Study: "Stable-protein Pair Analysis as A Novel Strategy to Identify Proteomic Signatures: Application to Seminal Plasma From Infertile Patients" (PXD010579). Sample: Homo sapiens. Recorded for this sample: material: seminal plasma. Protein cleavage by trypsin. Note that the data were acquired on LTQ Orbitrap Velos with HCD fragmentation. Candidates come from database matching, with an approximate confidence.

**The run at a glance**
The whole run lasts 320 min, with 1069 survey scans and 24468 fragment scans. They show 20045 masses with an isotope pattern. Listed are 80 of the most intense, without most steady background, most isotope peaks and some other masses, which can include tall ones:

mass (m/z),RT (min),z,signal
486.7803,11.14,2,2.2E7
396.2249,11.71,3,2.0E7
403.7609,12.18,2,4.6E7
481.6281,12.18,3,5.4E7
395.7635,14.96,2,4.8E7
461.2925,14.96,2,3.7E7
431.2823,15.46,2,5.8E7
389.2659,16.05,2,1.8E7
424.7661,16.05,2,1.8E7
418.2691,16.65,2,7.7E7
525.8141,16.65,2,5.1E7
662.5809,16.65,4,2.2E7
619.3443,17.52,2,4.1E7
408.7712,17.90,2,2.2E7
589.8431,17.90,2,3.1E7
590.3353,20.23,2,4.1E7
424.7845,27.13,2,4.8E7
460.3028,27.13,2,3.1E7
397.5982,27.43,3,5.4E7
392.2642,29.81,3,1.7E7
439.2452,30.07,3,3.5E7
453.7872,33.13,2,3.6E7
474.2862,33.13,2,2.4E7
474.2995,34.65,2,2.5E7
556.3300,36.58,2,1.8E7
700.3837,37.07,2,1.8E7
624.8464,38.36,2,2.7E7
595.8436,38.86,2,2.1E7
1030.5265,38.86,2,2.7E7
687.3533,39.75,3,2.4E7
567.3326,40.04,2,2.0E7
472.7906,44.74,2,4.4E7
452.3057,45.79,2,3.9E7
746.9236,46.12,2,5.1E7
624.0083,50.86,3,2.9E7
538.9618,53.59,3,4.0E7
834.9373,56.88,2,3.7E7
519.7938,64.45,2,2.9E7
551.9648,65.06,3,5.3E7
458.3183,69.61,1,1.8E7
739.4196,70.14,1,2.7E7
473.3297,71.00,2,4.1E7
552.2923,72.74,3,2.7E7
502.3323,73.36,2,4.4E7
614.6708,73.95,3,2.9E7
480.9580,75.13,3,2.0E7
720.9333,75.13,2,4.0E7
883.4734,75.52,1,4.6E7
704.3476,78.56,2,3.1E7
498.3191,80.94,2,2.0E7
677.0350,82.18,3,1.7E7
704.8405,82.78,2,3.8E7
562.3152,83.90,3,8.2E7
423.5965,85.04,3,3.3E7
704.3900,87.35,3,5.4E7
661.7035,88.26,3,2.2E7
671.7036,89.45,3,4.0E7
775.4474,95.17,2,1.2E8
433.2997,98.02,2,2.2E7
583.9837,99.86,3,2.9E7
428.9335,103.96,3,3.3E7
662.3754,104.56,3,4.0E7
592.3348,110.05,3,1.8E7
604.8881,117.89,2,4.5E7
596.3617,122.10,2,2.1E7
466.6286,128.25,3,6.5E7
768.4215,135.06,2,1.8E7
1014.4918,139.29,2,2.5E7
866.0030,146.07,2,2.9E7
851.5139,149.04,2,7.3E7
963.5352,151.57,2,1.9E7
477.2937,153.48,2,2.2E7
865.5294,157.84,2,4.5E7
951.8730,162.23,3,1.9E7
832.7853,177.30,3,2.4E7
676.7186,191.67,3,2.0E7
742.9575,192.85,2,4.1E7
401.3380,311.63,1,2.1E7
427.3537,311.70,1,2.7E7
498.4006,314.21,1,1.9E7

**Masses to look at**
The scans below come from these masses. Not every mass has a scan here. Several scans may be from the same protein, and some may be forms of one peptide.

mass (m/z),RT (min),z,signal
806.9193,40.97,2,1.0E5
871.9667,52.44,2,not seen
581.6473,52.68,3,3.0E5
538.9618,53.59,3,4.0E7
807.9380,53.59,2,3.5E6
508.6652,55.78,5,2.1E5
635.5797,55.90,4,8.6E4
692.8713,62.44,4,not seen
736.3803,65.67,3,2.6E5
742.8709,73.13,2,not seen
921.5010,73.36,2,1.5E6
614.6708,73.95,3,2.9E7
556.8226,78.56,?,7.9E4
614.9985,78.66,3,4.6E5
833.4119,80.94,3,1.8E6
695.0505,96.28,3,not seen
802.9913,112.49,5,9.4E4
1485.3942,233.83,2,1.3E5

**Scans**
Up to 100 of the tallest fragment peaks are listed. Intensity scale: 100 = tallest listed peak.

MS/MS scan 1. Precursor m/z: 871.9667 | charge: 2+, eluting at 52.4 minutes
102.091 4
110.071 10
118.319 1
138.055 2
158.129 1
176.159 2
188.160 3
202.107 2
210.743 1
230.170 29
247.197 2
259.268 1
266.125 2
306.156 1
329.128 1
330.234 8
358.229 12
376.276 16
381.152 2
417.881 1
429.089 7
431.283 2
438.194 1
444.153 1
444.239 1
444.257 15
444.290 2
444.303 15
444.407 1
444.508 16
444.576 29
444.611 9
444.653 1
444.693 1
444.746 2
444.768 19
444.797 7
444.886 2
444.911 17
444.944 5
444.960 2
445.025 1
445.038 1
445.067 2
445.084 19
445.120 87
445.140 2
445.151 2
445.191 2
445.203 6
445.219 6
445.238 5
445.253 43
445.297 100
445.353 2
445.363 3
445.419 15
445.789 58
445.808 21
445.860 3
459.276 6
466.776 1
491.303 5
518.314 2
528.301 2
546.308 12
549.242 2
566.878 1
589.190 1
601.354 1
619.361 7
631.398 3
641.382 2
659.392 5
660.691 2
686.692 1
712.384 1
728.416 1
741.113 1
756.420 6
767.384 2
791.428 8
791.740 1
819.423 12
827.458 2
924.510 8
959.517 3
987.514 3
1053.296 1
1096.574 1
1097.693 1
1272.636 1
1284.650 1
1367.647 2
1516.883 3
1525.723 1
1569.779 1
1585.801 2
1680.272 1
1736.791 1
Shortlist:
1) (+229.16)-QTSLC(+57.02)PAHQDK(+229.16) [99%]
Protein: Semenogelin-1 (SEMG1, P04279)
Ion assignments: 376.276 [y(1)] | 491.303 [y(2)] | 619.361 [y(3)] | 756.420 [y(4)] | 827.458 [y(5)] | 924.510 [y(6)] | 1284.650 [y(9)] | 358.229 [b(1)] | 459.276 [b(2)] | 546.308 [b(3)] | 659.392 [b(4)] | 819.423 [b(5)] | 987.514 [b(7)] | 1367.647 [b(10)] | 601.354 [y(3)-H2O] | 528.301 [b(3)-H2O] | 641.382 [b(4)-H2O] | 330.234 [a(1)] | 431.283 [a(2)] | 518.314 [a(3)] | 631.398 [a(4)] | 791.428 [a(5)] | 959.517 [a(7)] | 110.071 [Imm-H] | 230.170 [tag ion]

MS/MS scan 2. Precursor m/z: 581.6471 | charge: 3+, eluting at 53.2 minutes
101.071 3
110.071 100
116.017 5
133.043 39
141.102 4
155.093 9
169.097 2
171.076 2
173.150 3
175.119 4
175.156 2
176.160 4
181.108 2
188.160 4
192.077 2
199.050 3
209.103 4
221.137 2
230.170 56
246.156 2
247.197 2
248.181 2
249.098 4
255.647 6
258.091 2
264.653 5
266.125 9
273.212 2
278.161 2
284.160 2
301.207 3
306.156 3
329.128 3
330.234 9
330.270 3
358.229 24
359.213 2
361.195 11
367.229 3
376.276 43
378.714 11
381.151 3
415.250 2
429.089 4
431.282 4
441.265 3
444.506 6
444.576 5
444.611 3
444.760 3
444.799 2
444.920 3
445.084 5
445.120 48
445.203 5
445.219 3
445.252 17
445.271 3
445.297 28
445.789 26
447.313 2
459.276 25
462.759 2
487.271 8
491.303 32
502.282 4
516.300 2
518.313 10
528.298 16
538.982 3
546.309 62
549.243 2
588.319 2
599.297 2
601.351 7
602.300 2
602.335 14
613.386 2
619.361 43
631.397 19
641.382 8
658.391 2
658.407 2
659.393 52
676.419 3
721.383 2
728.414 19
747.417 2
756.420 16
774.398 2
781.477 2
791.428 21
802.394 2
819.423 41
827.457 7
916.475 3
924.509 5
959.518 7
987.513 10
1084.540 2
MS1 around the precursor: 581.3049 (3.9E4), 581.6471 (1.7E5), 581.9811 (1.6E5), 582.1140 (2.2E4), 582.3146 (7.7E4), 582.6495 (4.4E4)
The same neutral mass as scan 1, at another charge. Shared peaks include scan 1's b(5), b(7), y(1), y(2), y(3), y(4), y(5) and y(6).
Shortlist:
1) (+229.16)-QTSLC(+57.02)PAHQDK(+229.16) [99%]
Protein: Semenogelin-1 (SEMG1, P04279)
Ion assignments: 376.276 [y(1)] | 491.303 [y(2)] | 246.156 [y(2) 2+] | 619.361 [y(3)] | 756.420 [y(4)] | 378.714 [y(4) 2+] | 827.457 [y(5)] | 924.509 [y(6)] | 462.759 [y(6) 2+] | 1084.540 [y(7)] | 358.229 [b(1)] | 459.276 [b(2)] | 546.309 [b(3)] | 659.393 [b(4)] | 819.423 [b(5)] | 916.475 [b(6)] | 987.513 [b(7)] | 601.351 [y(3)-H2O] | 602.335 [y(3)-NH3] | 441.265 [b(2)-H2O] | 528.298 [b(3)-H2O] | 641.382 [b(4)-H2O] | 802.394 [b(5)-NH3] | 330.234 [a(1)] | 431.282 [a(2)] | 518.313 [a(3)] | 631.397 [a(4)] | 791.428 [a(5)] | 959.518 [a(7)] | 141.102 [int(PA-CO)] | 169.097 [int(PA)] | 181.108 [int(AH-CO)] | 209.103 [int(AH)] | 258.091 [int(C(+57.02)P)] | 266.125 [int(HQ)] | 306.156 [int(PAH)] | 329.128 [int(C(+57.02)PA)] | 381.151 [int(HQD)] | 549.243 [int(PAHQD)] | 101.071 [Imm-Q] | 110.071 [Imm-H] | 133.043 [Imm-C(cam)] | 230.170 [tag ion]

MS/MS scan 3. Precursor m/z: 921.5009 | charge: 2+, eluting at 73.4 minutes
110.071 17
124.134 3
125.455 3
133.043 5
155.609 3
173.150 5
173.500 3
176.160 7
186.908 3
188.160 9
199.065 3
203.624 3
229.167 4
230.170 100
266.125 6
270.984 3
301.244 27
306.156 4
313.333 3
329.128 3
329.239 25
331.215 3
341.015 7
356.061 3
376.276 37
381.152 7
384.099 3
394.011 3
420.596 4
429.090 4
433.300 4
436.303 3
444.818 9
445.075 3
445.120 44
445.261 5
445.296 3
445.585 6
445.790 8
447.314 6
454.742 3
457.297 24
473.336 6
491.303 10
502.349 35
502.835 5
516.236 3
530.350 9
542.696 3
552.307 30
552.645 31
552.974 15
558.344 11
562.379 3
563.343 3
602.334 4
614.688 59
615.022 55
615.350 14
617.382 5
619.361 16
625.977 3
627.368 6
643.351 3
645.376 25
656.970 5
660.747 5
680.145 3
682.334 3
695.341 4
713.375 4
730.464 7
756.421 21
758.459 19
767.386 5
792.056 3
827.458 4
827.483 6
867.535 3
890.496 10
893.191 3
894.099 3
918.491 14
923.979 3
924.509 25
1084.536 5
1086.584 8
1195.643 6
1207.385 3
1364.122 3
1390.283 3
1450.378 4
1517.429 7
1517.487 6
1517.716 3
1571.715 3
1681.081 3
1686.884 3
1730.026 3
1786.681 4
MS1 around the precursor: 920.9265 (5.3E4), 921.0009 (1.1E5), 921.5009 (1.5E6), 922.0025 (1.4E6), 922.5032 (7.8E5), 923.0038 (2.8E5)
Against scan 2, the neutral mass is about 99.07 Da heavier. Shared peaks include that scan's y(1), y(2), y(3), y(4), y(5), y(6) and y(7). Shifted by that mass: scan 2's b(1) to 457.297 (b(2) here), b(2) to 558.344 (b(3) here), b(3) to 645.376 (b(4) here), b(4) to 758.459 (b(5) here), b(5) to 918.491 (b(6) here).
Shortlist:
1) (+229.16)-VQTSLC(+57.02)PAHQDK(+229.16) [99%]
Protein: Semenogelin-1 (SEMG1, P04279)
Ion assignments: 376.276 [y(1)] | 491.303 [y(2)] | 619.361 [y(3)] | 756.421 [y(4)] | 827.458 [y(5)] | 924.509 [y(6)] | 1084.536 [y(7)] | 329.239 [b(1)] | 457.297 [b(2)] | 558.344 [b(3)] | 645.376 [b(4)] | 758.459 [b(5)] | 918.491 [b(6)] | 1086.584 [b(8)] | 602.334 [y(3)-NH3] | 627.368 [b(4)-H2O] | 301.244 [a(1)] | 530.350 [a(3)] | 617.382 [a(4)] | 730.464 [a(5)] | 890.496 [a(6)] | 306.156 [int(PAH)] | 329.128 [int(C(+57.02)PA)] | 381.152 [int(HQD)] | 110.071 [Imm-H] | 133.043 [Imm-C(cam)] | 230.170 [tag ion]

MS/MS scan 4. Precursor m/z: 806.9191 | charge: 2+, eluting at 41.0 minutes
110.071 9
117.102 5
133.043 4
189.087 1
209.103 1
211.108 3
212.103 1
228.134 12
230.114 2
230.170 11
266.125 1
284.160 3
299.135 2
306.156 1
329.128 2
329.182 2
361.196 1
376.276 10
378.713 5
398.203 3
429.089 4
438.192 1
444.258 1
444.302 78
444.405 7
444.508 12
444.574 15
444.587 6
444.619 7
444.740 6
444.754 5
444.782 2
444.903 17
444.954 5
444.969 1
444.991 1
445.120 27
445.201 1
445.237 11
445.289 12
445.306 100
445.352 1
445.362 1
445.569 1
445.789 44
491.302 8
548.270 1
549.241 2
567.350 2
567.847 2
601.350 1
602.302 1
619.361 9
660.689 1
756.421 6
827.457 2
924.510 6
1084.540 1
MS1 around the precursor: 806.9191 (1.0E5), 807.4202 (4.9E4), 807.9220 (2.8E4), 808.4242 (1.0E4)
Compared with scan 3, the neutral mass is about 229.16 Da lighter. Recurring here: that scan's y(1), y(2), y(3), y(4), y(5), y(6) and y(7). Shifted by that mass: that scan's b(2) to 228.134, b(3) to 329.182.
Shortlist:
1) VQTSLC(+57.02)PAHQDK(+229.16) [90%]
Protein: Semenogelin-1 (SEMG1, P04279)
Ion assignments: 376.276 [y(1)] | 491.302 [y(2)] | 619.361 [y(3)] | 756.421 [y(4)] | 827.457 [y(5)] | 924.510 [y(6)] | 1084.540 [y(7)] | 228.134 [b(2)] | 329.182 [b(3)] | 601.350 [y(3)-H2O] | 211.108 [b(2)-NH3] | 398.203 [b(4)-H2O] | 110.071 [Imm-H] | 133.043 [Imm-C(cam)] | 230.170 [tag ion]

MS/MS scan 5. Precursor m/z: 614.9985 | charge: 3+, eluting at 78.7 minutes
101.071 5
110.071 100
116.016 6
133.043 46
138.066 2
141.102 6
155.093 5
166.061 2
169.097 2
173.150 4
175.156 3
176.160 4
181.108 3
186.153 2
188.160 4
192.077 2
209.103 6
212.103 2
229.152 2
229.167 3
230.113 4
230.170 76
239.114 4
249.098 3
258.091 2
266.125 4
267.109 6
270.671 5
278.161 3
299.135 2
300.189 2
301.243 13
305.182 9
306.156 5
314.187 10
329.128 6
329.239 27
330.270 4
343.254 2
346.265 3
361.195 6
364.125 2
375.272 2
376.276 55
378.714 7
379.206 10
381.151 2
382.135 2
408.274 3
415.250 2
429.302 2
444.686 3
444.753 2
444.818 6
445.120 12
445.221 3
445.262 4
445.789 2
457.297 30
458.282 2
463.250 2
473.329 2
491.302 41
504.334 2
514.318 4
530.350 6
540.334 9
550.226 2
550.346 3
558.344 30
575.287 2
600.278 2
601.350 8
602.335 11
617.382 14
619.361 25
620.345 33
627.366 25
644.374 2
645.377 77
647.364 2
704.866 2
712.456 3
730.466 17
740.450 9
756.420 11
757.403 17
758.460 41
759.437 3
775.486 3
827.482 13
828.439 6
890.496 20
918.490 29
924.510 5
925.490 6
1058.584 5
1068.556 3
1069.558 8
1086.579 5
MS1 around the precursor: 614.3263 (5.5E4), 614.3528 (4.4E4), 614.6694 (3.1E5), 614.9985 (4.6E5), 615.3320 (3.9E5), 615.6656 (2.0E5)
Relative to scan 3, this peptide measures about 0.99 Da heavier. Shared peaks include that scan's b(2), b(3), b(4), b(5), b(6), b(8), y(1) and y(2). Moved by the same mass: that scan's y(3) to 620.345, y(4) to 757.403, y(5) to 828.439, y(6) to 925.490.
Shortlist:
1) (+229.16)-VQTSLC(+57.02)PAHQ(+0.98)DK(+229.16) [80%]
2) none of these [20%]
Protein: Semenogelin-1 (SEMG1, P04279), if the peptide is right
Ion assignments: 376.276 [y(1)] | 491.302 [y(2)] | 620.345 [y(3)] | 757.403 [y(4)] | 379.206 [y(4) 2+] | 828.439 [y(5)] | 925.490 [y(6)] | 463.250 [y(6) 2+] | 329.239 [b(1)] | 457.297 [b(2)] | 558.344 [b(3)] | 645.377 [b(4)] | 758.460 [b(5)] | 918.490 [b(6)] | 1086.579 [b(8)] | 602.335 [y(3)-H2O] | 540.334 [b(3)-H2O] | 627.366 [b(4)-H2O] | 740.450 [b(5)-H2O] | 1069.558 [b(8)-NH3] | 301.243 [a(1)] | 429.302 [a(2)] | 530.350 [a(3)] | 617.382 [a(4)] | 730.466 [a(5)] | 890.496 [a(6)] | 1058.584 [a(8)] | 141.102 [int(PA-CO)] | 169.097 [int(PA)] | 181.108 [int(AH-CO)] | 209.103 [int(AH)] | 212.103 [int(QT-H2O)] | 230.113 [int(QT)] | 239.114 [int(HQ(+0.98)-CO)] | 258.091 [int(C(+57.02)P)] | 267.109 [int(HQ(+0.98))] | 306.156 [int(PAH)] | 329.128 [int(C(+57.02)PA)] | 382.135 [int(HQ(+0.98)D)] | 550.226 [int(PAHQ(+0.98)D)] | 101.071 [Imm-Q] | 110.071 [Imm-H] | 133.043 [Imm-C(cam)] | 230.170 [tag ion]

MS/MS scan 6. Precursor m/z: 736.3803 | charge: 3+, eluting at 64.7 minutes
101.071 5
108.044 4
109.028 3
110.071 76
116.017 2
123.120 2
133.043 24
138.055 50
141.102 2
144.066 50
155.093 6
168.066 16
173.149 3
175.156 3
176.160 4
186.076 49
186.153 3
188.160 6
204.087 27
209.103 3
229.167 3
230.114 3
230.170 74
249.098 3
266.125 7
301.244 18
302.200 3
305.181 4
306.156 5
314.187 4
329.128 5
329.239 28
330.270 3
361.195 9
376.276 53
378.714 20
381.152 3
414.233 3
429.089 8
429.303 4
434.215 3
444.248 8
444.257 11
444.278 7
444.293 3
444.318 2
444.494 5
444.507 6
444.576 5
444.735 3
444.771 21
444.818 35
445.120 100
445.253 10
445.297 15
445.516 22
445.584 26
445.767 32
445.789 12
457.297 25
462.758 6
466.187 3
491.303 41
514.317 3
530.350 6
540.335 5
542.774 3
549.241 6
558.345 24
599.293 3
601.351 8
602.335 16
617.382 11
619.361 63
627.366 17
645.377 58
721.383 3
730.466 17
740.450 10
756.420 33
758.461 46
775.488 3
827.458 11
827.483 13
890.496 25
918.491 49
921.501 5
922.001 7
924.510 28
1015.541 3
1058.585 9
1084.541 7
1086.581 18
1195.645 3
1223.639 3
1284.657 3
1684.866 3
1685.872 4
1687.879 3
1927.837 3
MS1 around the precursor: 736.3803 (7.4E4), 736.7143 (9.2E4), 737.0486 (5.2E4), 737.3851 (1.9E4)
Shortlist:
1) (+229.16)-VQTSLC(+57.02)PAHQDK(+229.16) with O-linked sugar of composition HexNAc1Hex1 (+365.132 Da) (unlocalised) [90%]
Protein: Semenogelin-1 (SEMG1, P04279)
Ion assignments: 376.276 [y(1)] | 491.303 [y(2)] | 619.361 [y(3)] | 756.420 [y(4)] | 378.714 [y(4) 2+] | 827.458 [y(5)] | 414.233 [y(5) 2+] | 924.510 [y(6)] | 462.758 [y(6) 2+] | 1084.541 [y(7)] | 542.774 [y(7) 2+] | 1284.657 [y(9)] | 329.239 [b(1)] | 457.297 [b(2)] | 558.345 [b(3)] | 645.377 [b(4)] | 758.461 [b(5)] | 918.491 [b(6)] | 1015.541 [b(7)] | 1086.581 [b(8)] | 1223.639 [b(9)] | 601.351 [y(3)-H2O] | 602.335 [y(3)-NH3] | 540.335 [b(3)-H2O] | 627.366 [b(4)-H2O] | 740.450 [b(5)-H2O] | 301.244 [a(1)] | 429.303 [a(2)] | 530.350 [a(3)] | 617.382 [a(4)] | 730.466 [a(5)] | 890.496 [a(6)] | 1058.585 [a(8)] | 1195.645 [a(9)] | 138.055 [HexNAc fragment oxonium] | 144.066 [HexNAc fragment oxonium] | 168.066 [HexNAc-2H2O oxonium] | 186.076 [HexNAc-H2O oxonium] | 204.087 [HexNAc oxonium] | 921.501 [Y0 2+] | 209.103 [int(AH)] | 230.114 [int(QT)] | 266.125 [int(HQ)] | 306.156 [int(PAH)] | 329.128 [int(C(+57.02)PA)] | 381.152 [int(HQD)] | 434.215 [int(PAHQ)] | 466.187 [int(C(+57.02)PAH)] | 549.241 [int(PAHQD)] | 101.071 [Imm-Q] | 110.071 [Imm-H] | 133.043 [Imm-C(cam)] | 230.170 [tag ion] | 922.001 [Y0 2+ 13C]

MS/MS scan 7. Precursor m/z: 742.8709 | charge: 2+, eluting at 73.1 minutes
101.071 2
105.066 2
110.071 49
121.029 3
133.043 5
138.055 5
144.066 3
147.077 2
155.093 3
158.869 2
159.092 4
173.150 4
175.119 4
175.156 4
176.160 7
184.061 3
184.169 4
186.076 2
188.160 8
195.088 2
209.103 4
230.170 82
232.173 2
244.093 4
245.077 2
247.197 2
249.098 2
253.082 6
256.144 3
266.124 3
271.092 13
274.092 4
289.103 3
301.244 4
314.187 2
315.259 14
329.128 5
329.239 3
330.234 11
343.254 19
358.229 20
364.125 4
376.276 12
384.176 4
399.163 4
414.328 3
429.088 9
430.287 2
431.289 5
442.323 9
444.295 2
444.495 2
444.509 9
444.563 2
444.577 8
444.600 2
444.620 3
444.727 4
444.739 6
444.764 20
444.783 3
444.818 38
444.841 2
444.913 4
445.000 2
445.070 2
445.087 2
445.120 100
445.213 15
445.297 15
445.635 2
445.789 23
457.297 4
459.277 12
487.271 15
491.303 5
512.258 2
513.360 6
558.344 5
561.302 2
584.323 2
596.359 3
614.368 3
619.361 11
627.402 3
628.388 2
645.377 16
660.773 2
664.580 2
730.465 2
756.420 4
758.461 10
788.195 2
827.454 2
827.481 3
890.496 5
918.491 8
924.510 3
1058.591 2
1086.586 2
Against scan 3, this peptide measures about 357.26 Da lighter. The peaks in common include that scan's b(1), b(2), b(3), b(4), b(5), b(6) and b(8). Moved by the same mass: that scan's y(4) to 399.163 (y(3) here).
Shortlist:
1) (+229.16)-VQTSLC(+57.02)PAHQD [65%]
2) none of these [35%]
Protein: Semenogelin-1 (SEMG1, P04279), if the peptide is right
Ion assignments: 399.163 [y(3)] | 329.239 [b(1)] | 457.297 [b(2)] | 558.344 [b(3)] | 645.377 [b(4)] | 758.461 [b(5)] | 918.491 [b(6)] | 1086.586 [b(8)] | 244.093 [y(2)-H2O] | 245.077 [y(2)-NH3] | 301.244 [a(1)] | 730.465 [a(5)] | 890.496 [a(6)] | 1058.591 [a(8)] | 101.071 [Imm-Q] | 110.071 [Imm-H] | 133.043 [Imm-C(cam)] | 230.170 [tag ion]

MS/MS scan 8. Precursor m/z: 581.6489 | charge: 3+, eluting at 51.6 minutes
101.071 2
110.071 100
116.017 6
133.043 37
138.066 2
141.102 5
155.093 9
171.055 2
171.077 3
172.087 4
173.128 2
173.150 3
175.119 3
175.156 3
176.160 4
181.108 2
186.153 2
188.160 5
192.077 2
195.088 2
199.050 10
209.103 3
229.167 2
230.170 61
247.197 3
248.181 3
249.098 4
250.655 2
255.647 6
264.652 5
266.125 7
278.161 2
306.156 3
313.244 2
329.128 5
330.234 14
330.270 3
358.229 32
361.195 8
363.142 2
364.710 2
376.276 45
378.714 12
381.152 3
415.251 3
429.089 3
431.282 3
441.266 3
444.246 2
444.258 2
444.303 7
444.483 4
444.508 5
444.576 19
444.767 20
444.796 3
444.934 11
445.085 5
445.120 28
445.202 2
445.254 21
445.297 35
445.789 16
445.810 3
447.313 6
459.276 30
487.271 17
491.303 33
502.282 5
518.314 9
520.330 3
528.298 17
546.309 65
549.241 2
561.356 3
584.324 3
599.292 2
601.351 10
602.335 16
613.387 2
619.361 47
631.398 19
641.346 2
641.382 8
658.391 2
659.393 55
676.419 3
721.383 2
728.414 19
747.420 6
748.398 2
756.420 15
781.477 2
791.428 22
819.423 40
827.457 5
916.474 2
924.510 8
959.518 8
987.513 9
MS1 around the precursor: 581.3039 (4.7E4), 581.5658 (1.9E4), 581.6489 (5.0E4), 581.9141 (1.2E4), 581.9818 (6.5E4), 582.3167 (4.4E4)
Same precursor as scan 2, but 2 min earlier. The peaks in common include scan 2's b(7), y(1), y(2), y(3), y(4), y(4) 2+, y(5) and y(6).
Shortlist:
1) (+229.16)-QTSLC(+57.02)PAHQDK(+229.16) [99%]
Protein: Semenogelin-1 (SEMG1, P04279)
Ion assignments: 376.276 [y(1)] | 491.303 [y(2)] | 619.361 [y(3)] | 756.420 [y(4)] | 378.714 [y(4) 2+] | 827.457 [y(5)] | 924.510 [y(6)] | 358.229 [b(1)] | 459.276 [b(2)] | 546.309 [b(3)] | 659.393 [b(4)] | 819.423 [b(5)] | 916.474 [b(6)] | 987.513 [b(7)] | 601.351 [y(3)-H2O] | 602.335 [y(3)-NH3] | 441.266 [b(2)-H2O] | 528.298 [b(3)-H2O] | 641.382 [b(4)-H2O] | 330.234 [a(1)] | 431.282 [a(2)] | 518.314 [a(3)] | 631.398 [a(4)] | 791.428 [a(5)] | 959.518 [a(7)] | 181.108 [int(AH-CO)] | 209.103 [int(AH)] | 266.125 [int(HQ)] | 306.156 [int(PAH)] | 329.128 [int(C(+57.02)PA)] | 381.152 [int(HQD)] | 549.241 [int(PAHQD)] | 101.071 [Imm-Q] | 110.071 [Imm-H] | 133.043 [Imm-C(cam)] | 230.170 [tag ion]

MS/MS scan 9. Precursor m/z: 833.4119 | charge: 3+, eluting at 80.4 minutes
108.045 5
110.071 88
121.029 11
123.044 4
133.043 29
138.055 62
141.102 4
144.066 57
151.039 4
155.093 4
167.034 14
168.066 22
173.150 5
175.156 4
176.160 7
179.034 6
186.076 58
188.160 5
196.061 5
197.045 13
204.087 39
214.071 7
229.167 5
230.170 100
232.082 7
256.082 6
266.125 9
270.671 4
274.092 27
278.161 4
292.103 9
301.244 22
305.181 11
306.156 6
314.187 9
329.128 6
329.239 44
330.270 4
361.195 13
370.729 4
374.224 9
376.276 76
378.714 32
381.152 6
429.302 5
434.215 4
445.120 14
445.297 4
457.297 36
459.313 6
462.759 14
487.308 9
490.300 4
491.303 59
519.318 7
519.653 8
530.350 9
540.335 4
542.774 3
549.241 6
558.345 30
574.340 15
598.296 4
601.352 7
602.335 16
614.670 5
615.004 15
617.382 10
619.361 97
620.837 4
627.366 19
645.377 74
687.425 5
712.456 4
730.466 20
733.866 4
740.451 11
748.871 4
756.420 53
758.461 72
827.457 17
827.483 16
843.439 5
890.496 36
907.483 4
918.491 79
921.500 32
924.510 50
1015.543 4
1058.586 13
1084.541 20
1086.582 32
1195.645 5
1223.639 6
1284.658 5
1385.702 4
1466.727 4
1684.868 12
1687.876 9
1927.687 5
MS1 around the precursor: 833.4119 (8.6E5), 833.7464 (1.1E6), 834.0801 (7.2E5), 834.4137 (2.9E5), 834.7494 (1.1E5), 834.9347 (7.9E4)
Shortlist:
1) (+229.16)-VQTSLC(+57.02)PAHQDK(+229.16) + O-linked sugar of composition HexNAc1Hex1NeuAc1 (+656.228 Da) (site open) [90%]
Protein: Semenogelin-1 (SEMG1, P04279)
Ion assignments: 376.276 [y(1)] | 491.303 [y(2)] | 619.361 [y(3)] | 756.420 [y(4)] | 378.714 [y(4) 2+] | 827.457 [y(5)] | 924.510 [y(6)] | 462.759 [y(6) 2+] | 1084.541 [y(7)] | 542.774 [y(7) 2+] | 1284.658 [y(9)] | 1385.702 [y(10)] | 329.239 [b(1)] | 457.297 [b(2)] | 558.345 [b(3)] | 645.377 [b(4)] | 758.461 [b(5)] | 918.491 [b(6)] | 1015.543 [b(7)] | 1086.582 [b(8)] | 1223.639 [b(9)] | 1466.727 [b(11)] | 733.866 [b(11) 2+] | 601.352 [y(3)-H2O] | 602.335 [y(3)-NH3] | 907.483 [y(6)-NH3] | 748.871 [y(11)-NH3 2+] | 540.335 [b(3)-H2O] | 627.366 [b(4)-H2O] | 740.451 [b(5)-H2O] | 301.244 [a(1)] | 429.302 [a(2)] | 530.350 [a(3)] | 617.382 [a(4)] | 730.466 [a(5)] | 890.496 [a(6)] | 1058.586 [a(8)] | 1195.645 [a(9)] | 138.055 [HexNAc fragment oxonium] | 144.066 [HexNAc fragment oxonium] | 168.066 [HexNAc-2H2O oxonium] | 186.076 [HexNAc-H2O oxonium] | 204.087 [HexNAc oxonium] | 274.092 [NeuAc-H2O oxonium] | 292.103 [NeuAc oxonium] | 614.670 [Y0 3+] | 921.500 [Y0 2+] | 266.125 [int(HQ)] | 306.156 [int(PAH)] | 329.128 [int(C(+57.02)PA)] | 381.152 [int(HQD)] | 434.215 [int(PAHQ)] | 549.241 [int(PAHQD)] | 110.071 [Imm-H] | 133.043 [Imm-C(cam)] | 230.170 [tag ion]

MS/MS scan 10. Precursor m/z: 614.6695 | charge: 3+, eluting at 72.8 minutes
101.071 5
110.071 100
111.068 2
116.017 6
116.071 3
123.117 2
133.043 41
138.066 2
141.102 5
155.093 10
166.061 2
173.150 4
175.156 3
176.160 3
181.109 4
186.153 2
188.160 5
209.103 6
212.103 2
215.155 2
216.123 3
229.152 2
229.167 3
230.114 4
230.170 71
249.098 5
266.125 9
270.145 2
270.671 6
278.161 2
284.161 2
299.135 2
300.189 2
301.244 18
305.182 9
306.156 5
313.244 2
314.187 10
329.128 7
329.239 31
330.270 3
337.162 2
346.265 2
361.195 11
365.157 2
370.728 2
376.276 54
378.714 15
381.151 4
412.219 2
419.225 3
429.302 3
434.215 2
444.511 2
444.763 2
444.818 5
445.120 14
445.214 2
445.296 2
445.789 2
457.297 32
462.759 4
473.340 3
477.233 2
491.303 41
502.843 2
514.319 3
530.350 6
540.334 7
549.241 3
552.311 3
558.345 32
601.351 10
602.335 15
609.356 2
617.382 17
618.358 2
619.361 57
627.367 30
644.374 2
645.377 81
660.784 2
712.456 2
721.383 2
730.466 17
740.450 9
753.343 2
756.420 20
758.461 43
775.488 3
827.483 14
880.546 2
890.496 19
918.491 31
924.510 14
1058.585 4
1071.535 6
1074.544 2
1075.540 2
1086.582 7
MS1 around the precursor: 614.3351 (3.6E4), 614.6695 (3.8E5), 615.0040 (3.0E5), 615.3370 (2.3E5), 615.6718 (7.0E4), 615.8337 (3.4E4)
Same neutral mass as scan 3, in a different charge state. Shared peaks include that scan's b(5), b(6), b(8), y(1), y(2), y(3), y(4) and y(6).
Shortlist:
1) (+229.16)-VQTSLC(+57.02)PAHQDK(+229.16) [99%]
Protein: Semenogelin-1 (SEMG1, P04279)
Ion assignments: 376.276 [y(1)] | 491.303 [y(2)] | 619.361 [y(3)] | 756.420 [y(4)] | 378.714 [y(4) 2+] | 924.510 [y(6)] | 462.759 [y(6) 2+] | 329.239 [b(1)] | 457.297 [b(2)] | 558.345 [b(3)] | 645.377 [b(4)] | 758.461 [b(5)] | 918.491 [b(6)] | 1086.582 [b(8)] | 601.351 [y(3)-H2O] | 602.335 [y(3)-NH3] | 540.334 [b(3)-H2O] | 627.367 [b(4)-H2O] | 740.450 [b(5)-H2O] | 301.244 [a(1)] | 429.302 [a(2)] | 530.350 [a(3)] | 617.382 [a(4)] | 730.466 [a(5)] | 890.496 [a(6)] | 1058.585 [a(8)] | 181.109 [int(AH-CO)] | 209.103 [int(AH)] | 212.103 [int(QT-H2O)] | 230.114 [int(QT)] | 266.125 [int(HQ)] | 306.156 [int(PAH)] | 329.128 [int(C(+57.02)PA)] | 337.162 [int(AHQ)] | 381.151 [int(HQD)] | 434.215 [int(PAHQ)] | 549.241 [int(PAHQD)] | 101.071 [Imm-Q] | 110.071 [Imm-H] | 133.043 [Imm-C(cam)] | 230.170 [tag ion]

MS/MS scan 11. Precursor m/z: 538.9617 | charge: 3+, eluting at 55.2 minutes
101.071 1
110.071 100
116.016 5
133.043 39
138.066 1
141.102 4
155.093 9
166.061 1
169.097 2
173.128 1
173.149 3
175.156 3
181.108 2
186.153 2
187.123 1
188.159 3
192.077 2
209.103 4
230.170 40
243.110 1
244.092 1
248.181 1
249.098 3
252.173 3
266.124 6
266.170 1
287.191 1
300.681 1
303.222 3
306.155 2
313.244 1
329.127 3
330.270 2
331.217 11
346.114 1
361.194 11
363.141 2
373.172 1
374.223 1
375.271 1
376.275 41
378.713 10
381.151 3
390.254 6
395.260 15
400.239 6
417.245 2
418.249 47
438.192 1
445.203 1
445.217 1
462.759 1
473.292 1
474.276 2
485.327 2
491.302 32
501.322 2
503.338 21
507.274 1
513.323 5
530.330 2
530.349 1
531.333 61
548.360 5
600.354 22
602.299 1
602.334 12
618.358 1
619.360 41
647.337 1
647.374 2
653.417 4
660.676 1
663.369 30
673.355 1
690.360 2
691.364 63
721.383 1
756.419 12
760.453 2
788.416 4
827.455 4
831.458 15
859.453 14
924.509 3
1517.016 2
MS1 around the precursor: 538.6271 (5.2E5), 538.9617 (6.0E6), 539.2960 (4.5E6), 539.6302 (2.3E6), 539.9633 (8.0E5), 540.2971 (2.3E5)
Relative to scan 4, this peptide measures about 2.04 Da heavier. Recurring here: scan 4's y(1), y(2), y(3), y(4), y(5) and y(6). Shifted by that mass: scan 4's b(3) to 331.217 (b(1) here).
Shortlist:
1) (+229.16)-TSLC(+57.02)PAHQDK(+229.16) [99%]
Protein: Semenogelin-1 (SEMG1, P04279)
Ion assignments: 376.275 [y(1)] | 491.302 [y(2)] | 619.360 [y(3)] | 756.419 [y(4)] | 378.713 [y(4) 2+] | 827.455 [y(5)] | 924.509 [y(6)] | 462.759 [y(6) 2+] | 331.217 [b(1)] | 418.249 [b(2)] | 531.333 [b(3)] | 691.364 [b(4)] | 788.416 [b(5)] | 859.453 [b(6)] | 473.292 [y(2)-H2O] | 474.276 [y(2)-NH3] | 602.334 [y(3)-NH3] | 400.239 [b(2)-H2O] | 513.323 [b(3)-H2O] | 673.355 [b(4)-H2O] | 303.222 [a(1)] | 390.254 [a(2)] | 503.338 [a(3)] | 663.369 [a(4)] | 831.458 [a(6)] | 141.102 [int(PA-CO)] | 169.097 [int(PA)] | 181.108 [int(AH-CO)] | 209.103 [int(AH)] | 244.092 [int(QD)] | 266.124 [int(HQ)] | 306.155 [int(PAH)] | 329.127 [int(C(+57.02)PA)] | 381.151 [int(HQD)] | 101.071 [Imm-Q] | 110.071 [Imm-H] | 133.043 [Imm-C(cam)] | 230.170 [tag ion]

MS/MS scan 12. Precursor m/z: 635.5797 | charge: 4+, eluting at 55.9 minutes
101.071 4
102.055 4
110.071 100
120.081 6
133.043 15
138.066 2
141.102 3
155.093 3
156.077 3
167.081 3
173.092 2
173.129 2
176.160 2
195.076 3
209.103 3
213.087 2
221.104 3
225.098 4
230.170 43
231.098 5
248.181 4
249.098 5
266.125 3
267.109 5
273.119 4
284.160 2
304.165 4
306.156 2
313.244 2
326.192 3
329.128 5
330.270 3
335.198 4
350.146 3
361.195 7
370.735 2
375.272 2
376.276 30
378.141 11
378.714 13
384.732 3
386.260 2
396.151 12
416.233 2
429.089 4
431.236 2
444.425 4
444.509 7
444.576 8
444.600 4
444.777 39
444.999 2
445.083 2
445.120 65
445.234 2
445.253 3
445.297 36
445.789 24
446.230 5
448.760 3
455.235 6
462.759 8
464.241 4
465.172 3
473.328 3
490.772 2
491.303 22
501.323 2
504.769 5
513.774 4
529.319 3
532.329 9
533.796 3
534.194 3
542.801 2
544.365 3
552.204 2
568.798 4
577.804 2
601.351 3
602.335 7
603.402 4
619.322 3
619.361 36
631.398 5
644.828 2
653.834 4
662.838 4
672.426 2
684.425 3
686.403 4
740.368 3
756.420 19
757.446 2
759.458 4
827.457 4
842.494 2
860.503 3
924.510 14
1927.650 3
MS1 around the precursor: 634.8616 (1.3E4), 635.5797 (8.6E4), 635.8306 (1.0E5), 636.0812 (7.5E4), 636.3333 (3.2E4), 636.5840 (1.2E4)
Against scan 3, the neutral mass is about 697.30 Da heavier. Shared peaks include scan 3's y(1), y(2), y(3), y(4), y(5) and y(6).
Shortlist:
1) EEHSSK(+229.16)VQTSLC(+57.02)PAHQDK(+229.16) [95%]
Protein: Semenogelin-1 (SEMG1, P04279)
Ion assignments: 376.276 [y(1)] | 491.303 [y(2)] | 619.361 [y(3)] | 756.420 [y(4)] | 378.714 [y(4) 2+] | 827.457 [y(5)] | 924.510 [y(6)] | 462.759 [y(6) 2+] | 396.151 [b(3)] | 464.241 [b(6) 2+] | 513.774 [b(7) 2+] | 577.804 [b(8) 2+] | 601.351 [y(3)-H2O] | 602.335 [y(3)-NH3] | 378.141 [b(3)-H2O] | 465.172 [b(4)-H2O] | 552.204 [b(5)-H2O] | 455.235 [b(6)-H2O 2+] | 504.769 [b(7)-H2O 2+] | 568.798 [b(8)-H2O 2+] | 619.322 [b(9)-H2O 2+] | 662.838 [b(10)-H2O 2+] | 102.055 [a(1)] | 231.098 [a(2)] | 209.103 [int(AH)] | 225.098 [int(HS)] | 249.098 [int(EH-H2O)] | 266.125 [int(HQ)] | 267.109 [int(EH)] | 306.156 [int(PAH)] | 329.128 [int(C(+57.02)PA)] | 445.297 [int(SK(+229.16))] | 532.329 [int(SSK(+229.16))] | 544.365 [int(SK(+229.16)V)] | 631.398 [int(SSK(+229.16)V)] | 672.426 [int(SK(+229.16)VQ)] | 101.071 [Imm-Q] | 110.071 [Imm-H] | 133.043 [Imm-C(cam)] | 230.170 [tag ion]

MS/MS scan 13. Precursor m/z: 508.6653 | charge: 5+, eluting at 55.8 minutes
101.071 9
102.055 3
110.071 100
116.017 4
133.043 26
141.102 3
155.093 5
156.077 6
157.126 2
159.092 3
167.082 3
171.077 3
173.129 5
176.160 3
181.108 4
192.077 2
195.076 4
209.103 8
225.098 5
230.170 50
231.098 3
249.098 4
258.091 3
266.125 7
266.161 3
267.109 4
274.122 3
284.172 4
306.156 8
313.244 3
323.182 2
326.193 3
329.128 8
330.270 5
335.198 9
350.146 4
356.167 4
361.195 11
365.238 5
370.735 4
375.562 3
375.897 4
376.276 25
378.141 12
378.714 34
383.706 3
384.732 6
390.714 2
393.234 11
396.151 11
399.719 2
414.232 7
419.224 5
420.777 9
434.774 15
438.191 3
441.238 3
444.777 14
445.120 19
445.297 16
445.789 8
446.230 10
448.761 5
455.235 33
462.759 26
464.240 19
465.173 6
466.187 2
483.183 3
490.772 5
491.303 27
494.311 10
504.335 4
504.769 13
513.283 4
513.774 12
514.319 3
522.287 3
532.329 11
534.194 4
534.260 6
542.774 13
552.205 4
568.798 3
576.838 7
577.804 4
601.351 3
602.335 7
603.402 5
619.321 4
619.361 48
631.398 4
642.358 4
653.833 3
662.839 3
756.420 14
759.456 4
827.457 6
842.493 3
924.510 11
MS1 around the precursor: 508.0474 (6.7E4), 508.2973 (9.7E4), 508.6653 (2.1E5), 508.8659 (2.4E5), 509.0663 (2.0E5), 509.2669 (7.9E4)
The same neutral mass as scan 12, in a different charge state and at about the same time. Recurring here: that scan's y(1), y(2), y(3), y(4), y(4) 2+, y(5), y(6) and y(6) 2+.
Shortlist:
1) EEHSSK(+229.16)VQTSLC(+57.02)PAHQDK(+229.16) [98%]
Protein: Semenogelin-1 (SEMG1, P04279)
Ion assignments: 376.276 [y(1)] | 491.303 [y(2)] | 619.361 [y(3)] | 756.420 [y(4)] | 378.714 [y(4) 2+] | 827.457 [y(5)] | 414.232 [y(5) 2+] | 924.510 [y(6)] | 462.759 [y(6) 2+] | 542.774 [y(7) 2+] | 396.151 [b(3)] | 483.183 [b(4)] | 464.240 [b(6) 2+] | 513.774 [b(7) 2+] | 577.804 [b(8) 2+] | 419.224 [b(9) 3+] | 601.351 [y(3)-H2O] | 602.335 [y(3)-NH3] | 534.260 [y(7)-NH3 2+] | 378.141 [b(3)-H2O] | 465.173 [b(4)-H2O] | 552.205 [b(5)-H2O] | 455.235 [b(6)-H2O 2+] | 504.769 [b(7)-H2O 2+] | 568.798 [b(8)-H2O 2+] | 619.321 [b(9)-H2O 2+] | 662.839 [b(10)-H2O 2+] | 102.055 [a(1)] | 231.098 [a(2)] | 181.108 [int(AH-CO)] | 209.103 [int(AH)] | 225.098 [int(HS)] | 249.098 [int(EH-H2O)] | 258.091 [int(C(+57.02)P)] | 266.125 [int(HQ)] | 267.109 [int(EH)] | 274.122 [int(LC(+57.02))] | 306.156 [int(PAH)] | 329.128 [int(C(+57.02)PA)] | 445.297 [int(SK(+229.16))] | 466.187 [int(C(+57.02)PAH)] | 514.319 [int(SSK(+229.16)-H2O)] | 532.329 [int(SSK(+229.16))] | 631.398 [int(SSK(+229.16)V)] | 101.071 [Imm-Q] | 110.071 [Imm-H] | 133.043 [Imm-C(cam)] | 230.170 [tag ion]

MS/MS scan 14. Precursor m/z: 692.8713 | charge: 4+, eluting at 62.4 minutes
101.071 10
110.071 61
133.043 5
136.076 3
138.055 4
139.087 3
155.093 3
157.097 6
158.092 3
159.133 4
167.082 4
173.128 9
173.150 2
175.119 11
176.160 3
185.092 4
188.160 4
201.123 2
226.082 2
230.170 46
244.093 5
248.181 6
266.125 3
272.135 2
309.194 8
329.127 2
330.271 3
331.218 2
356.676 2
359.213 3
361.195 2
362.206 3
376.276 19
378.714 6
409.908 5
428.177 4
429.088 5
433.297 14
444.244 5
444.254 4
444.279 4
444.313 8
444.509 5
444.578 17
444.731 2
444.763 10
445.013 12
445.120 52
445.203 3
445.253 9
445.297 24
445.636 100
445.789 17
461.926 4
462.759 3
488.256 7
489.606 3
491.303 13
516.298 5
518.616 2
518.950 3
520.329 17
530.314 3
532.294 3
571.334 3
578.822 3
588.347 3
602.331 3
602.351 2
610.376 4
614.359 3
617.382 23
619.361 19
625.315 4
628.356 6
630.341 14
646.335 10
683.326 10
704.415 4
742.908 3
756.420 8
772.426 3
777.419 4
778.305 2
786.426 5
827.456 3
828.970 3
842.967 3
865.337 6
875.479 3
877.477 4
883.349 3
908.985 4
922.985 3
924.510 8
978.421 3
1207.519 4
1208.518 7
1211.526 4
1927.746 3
Against scan 13, the neutral mass is about 229.17 Da heavier. Recurring here: scan 13's y(1), y(2), y(3), y(4), y(4) 2+, y(5), y(6) and y(6) 2+. Moved by the same mass, divided by the ion's charge: that scan's b(3) to 625.315, b(6) 2+ to 578.822, b(7) 2+ to 628.356.
Shortlist:
1) (+229.16)-EEHSSK(+229.16)VQTSLC(+57.02)PAHQDK(+229.16) [99%]
Protein: Semenogelin-1 (SEMG1, P04279)
Ion assignments: 376.276 [y(1)] | 491.303 [y(2)] | 619.361 [y(3)] | 756.420 [y(4)] | 378.714 [y(4) 2+] | 827.456 [y(5)] | 924.510 [y(6)] | 462.759 [y(6) 2+] | 359.213 [b(1)] | 488.256 [b(2)] | 625.315 [b(3)] | 356.676 [b(4) 2+] | 578.822 [b(6) 2+] | 628.356 [b(7) 2+] | 461.926 [b(8) 3+] | 742.908 [b(9) 2+] | 786.426 [b(10) 2+] | 842.967 [b(11) 2+] | 922.985 [b(12) 2+] | 602.331 [y(3)-NH3] | 777.419 [b(10)-H2O 2+] | 331.218 [a(1)] | 329.127 [int(C(+57.02)PA)] | 101.071 [Imm-Q] | 110.071 [Imm-H] | 133.043 [Imm-C(cam)] | 230.170 [tag ion]

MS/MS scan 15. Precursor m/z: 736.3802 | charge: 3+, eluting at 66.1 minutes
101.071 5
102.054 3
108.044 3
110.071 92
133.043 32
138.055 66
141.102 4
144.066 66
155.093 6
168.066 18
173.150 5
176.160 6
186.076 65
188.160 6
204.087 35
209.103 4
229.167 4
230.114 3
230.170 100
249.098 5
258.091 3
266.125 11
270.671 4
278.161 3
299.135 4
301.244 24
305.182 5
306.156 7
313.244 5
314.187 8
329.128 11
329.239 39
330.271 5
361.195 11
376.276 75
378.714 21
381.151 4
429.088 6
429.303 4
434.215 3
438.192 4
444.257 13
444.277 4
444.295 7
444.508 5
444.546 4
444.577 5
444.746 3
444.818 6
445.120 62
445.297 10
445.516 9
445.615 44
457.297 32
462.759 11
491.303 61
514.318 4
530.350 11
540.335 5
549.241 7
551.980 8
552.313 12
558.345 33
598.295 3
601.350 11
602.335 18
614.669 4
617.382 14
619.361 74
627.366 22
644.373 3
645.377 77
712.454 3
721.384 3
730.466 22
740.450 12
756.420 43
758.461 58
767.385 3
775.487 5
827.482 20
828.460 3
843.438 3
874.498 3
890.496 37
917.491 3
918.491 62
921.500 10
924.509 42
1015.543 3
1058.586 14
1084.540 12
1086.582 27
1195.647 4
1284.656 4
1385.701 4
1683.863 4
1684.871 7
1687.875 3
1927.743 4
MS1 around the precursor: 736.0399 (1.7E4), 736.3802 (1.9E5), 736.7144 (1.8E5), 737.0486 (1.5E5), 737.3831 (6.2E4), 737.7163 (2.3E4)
Shortlist:
1) (+229.16)-VQTSLC(+57.02)PAHQDK(+229.16) plus O-linked sugar of composition HexNAc1Hex1 (+365.132 Da), site not determined [90%]
Protein: Semenogelin-1 (SEMG1, P04279)
Ion assignments: 376.276 [y(1)] | 491.303 [y(2)] | 619.361 [y(3)] | 756.420 [y(4)] | 378.714 [y(4) 2+] | 924.509 [y(6)] | 462.759 [y(6) 2+] | 1084.540 [y(7)] | 1284.656 [y(9)] | 1385.701 [y(10)] | 329.239 [b(1)] | 457.297 [b(2)] | 558.345 [b(3)] | 645.377 [b(4)] | 758.461 [b(5)] | 918.491 [b(6)] | 1015.543 [b(7)] | 1086.582 [b(8)] | 601.350 [y(3)-H2O] | 602.335 [y(3)-NH3] | 540.335 [b(3)-H2O] | 627.366 [b(4)-H2O] | 740.450 [b(5)-H2O] | 301.244 [a(1)] | 429.303 [a(2)] | 530.350 [a(3)] | 617.382 [a(4)] | 730.466 [a(5)] | 890.496 [a(6)] | 1058.586 [a(8)] | 138.055 [HexNAc fragment oxonium] | 144.066 [HexNAc fragment oxonium] | 168.066 [HexNAc-2H2O oxonium] | 186.076 [HexNAc-H2O oxonium] | 204.087 [HexNAc oxonium] | 614.669 [Y0 3+] | 921.500 [Y0 2+] | 209.103 [int(AH)] | 230.114 [int(QT)] | 258.091 [int(C(+57.02)P)] | 266.125 [int(HQ)] | 306.156 [int(PAH)] | 329.128 [int(C(+57.02)PA)] | 381.151 [int(HQD)] | 434.215 [int(PAHQ)] | 549.241 [int(PAHQD)] | 101.071 [Imm-Q] | 110.071 [Imm-H] | 133.043 [Imm-C(cam)] | 230.170 [tag ion]

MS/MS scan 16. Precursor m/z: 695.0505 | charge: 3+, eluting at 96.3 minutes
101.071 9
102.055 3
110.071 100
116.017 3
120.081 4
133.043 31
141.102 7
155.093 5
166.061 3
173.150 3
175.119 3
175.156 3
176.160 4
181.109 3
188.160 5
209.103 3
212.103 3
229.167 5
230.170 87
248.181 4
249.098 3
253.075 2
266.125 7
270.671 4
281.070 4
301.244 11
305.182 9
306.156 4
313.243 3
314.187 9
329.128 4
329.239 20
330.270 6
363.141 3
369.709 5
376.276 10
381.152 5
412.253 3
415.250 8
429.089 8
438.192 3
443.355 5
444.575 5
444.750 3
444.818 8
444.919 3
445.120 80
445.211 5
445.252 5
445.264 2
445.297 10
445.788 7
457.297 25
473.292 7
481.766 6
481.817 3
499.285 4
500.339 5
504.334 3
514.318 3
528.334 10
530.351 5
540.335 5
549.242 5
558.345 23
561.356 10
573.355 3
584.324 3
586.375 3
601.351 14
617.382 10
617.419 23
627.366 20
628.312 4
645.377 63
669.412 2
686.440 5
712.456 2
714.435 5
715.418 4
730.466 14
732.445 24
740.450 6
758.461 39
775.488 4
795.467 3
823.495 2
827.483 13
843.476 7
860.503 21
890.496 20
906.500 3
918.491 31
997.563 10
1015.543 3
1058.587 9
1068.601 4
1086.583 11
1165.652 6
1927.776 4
Relative to scan 3, the neutral mass is about 241.14 Da heavier. The peaks in common include scan 3's b(1), b(2), b(3), b(4), b(5), b(6) and b(8). Shifted by that mass: scan 3's y(1) to 617.419 (y(3) here), y(2) to 732.445 (y(4) here), y(3) to 860.503 (y(5) here), y(4) to 997.563 (y(6) here), y(5) to 1068.601 (y(7) here).
Shortlist:
1) (+229.16)-VQTSLC(+57.02)PAHQDK(+229.16)LQ [99%]
Protein: Semenogelin-1 (SEMG1, P04279)
Ion assignments: 617.419 [y(3)] | 732.445 [y(4)] | 860.503 [y(5)] | 997.563 [y(6)] | 499.285 [y(6) 2+] | 1068.601 [y(7)] | 1165.652 [y(8)] | 329.239 [b(1)] | 457.297 [b(2)] | 558.345 [b(3)] | 645.377 [b(4)] | 758.461 [b(5)] | 918.491 [b(6)] | 1015.543 [b(7)] | 1086.583 [b(8)] | 714.435 [y(4)-H2O] | 715.418 [y(4)-NH3] | 843.476 [y(5)-NH3] | 540.335 [b(3)-H2O] | 627.366 [b(4)-H2O] | 740.450 [b(5)-H2O] | 301.244 [a(1)] | 530.351 [a(3)] | 617.382 [a(4)] | 730.466 [a(5)] | 890.496 [a(6)] | 1058.587 [a(8)] | 181.109 [int(AH-CO)] | 209.103 [int(AH)] | 266.125 [int(HQ)] | 306.156 [int(PAH)] | 329.128 [int(C(+57.02)PA)] | 381.152 [int(HQD)] | 445.297 [int(DK(+229.16)-CO)] | 473.292 [int(DK(+229.16))] | 549.242 [int(PAHQD)] | 586.375 [int(DK(+229.16)L)] | 601.351 [int(QDK(+229.16))] | 906.500 [int(PAHQDK(+229.16))] | 101.071 [Imm-Q] | 110.071 [Imm-H] | 133.043 [Imm-C(cam)] | 230.170 [tag ion]

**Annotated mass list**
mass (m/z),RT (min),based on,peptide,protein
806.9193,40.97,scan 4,VQTSLC(+57.02)PAHQDK(+229.16),SEMG1
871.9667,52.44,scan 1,(+229.16)-QTSLC(+57.02)PAHQDK(+229.16),SEMG1
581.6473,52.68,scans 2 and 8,(+229.16)-QTSLC(+57.02)PAHQDK(+229.16),SEMG1
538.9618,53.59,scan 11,(+229.16)-TSLC(+57.02)PAHQDK(+229.16),SEMG1
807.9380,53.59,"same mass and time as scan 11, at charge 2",(+229.16)-TSLC(+57.02)PAHQDK(+229.16),SEMG1
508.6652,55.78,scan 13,EEHSSK(+229.16)VQTSLC(+57.02)PAHQDK(+229.16),SEMG1
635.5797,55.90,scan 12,EEHSSK(+229.16)VQTSLC(+57.02)PAHQDK(+229.16),SEMG1
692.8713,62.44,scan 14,(+229.16)-EEHSSK(+229.16)VQTSLC(+57.02)PAHQDK(+229.16),SEMG1
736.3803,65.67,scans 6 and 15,"(+229.16)-VQTSLC(+57.02)PAHQDK(+229.16), carrying O-linked sugar of composition HexNAc1Hex1 (+365.132 Da) at an undetermined site",SEMG1
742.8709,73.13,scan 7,(+229.16)-VQTSLC(+57.02)PAHQD (uncertain),"SEMG1, if the peptide is right"
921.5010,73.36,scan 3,(+229.16)-VQTSLC(+57.02)PAHQDK(+229.16),SEMG1
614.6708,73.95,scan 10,(+229.16)-VQTSLC(+57.02)PAHQDK(+229.16),SEMG1
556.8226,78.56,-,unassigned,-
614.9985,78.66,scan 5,(+229.16)-VQTSLC(+57.02)PAHQ(+0.98)DK(+229.16) (uncertain),"SEMG1, if the peptide is right"
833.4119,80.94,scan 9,"(+229.16)-VQTSLC(+57.02)PAHQDK(+229.16) plus O-linked sugar of composition HexNAc1Hex1NeuAc1 (+656.228 Da), site not determined",SEMG1
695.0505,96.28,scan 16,(+229.16)-VQTSLC(+57.02)PAHQDK(+229.16)LQ,SEMG1
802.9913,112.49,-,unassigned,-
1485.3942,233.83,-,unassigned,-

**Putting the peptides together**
- Scans 1, 2, 3, 4, 6, 8, 9, 10, 11, 12, 13, 14, 15 and 16: 5 peptides of Semenogelin-1 (SEMG1, P04279). These scans cover residues 228-247 of its 462 residues. Scans 5 and 7 may belong here too.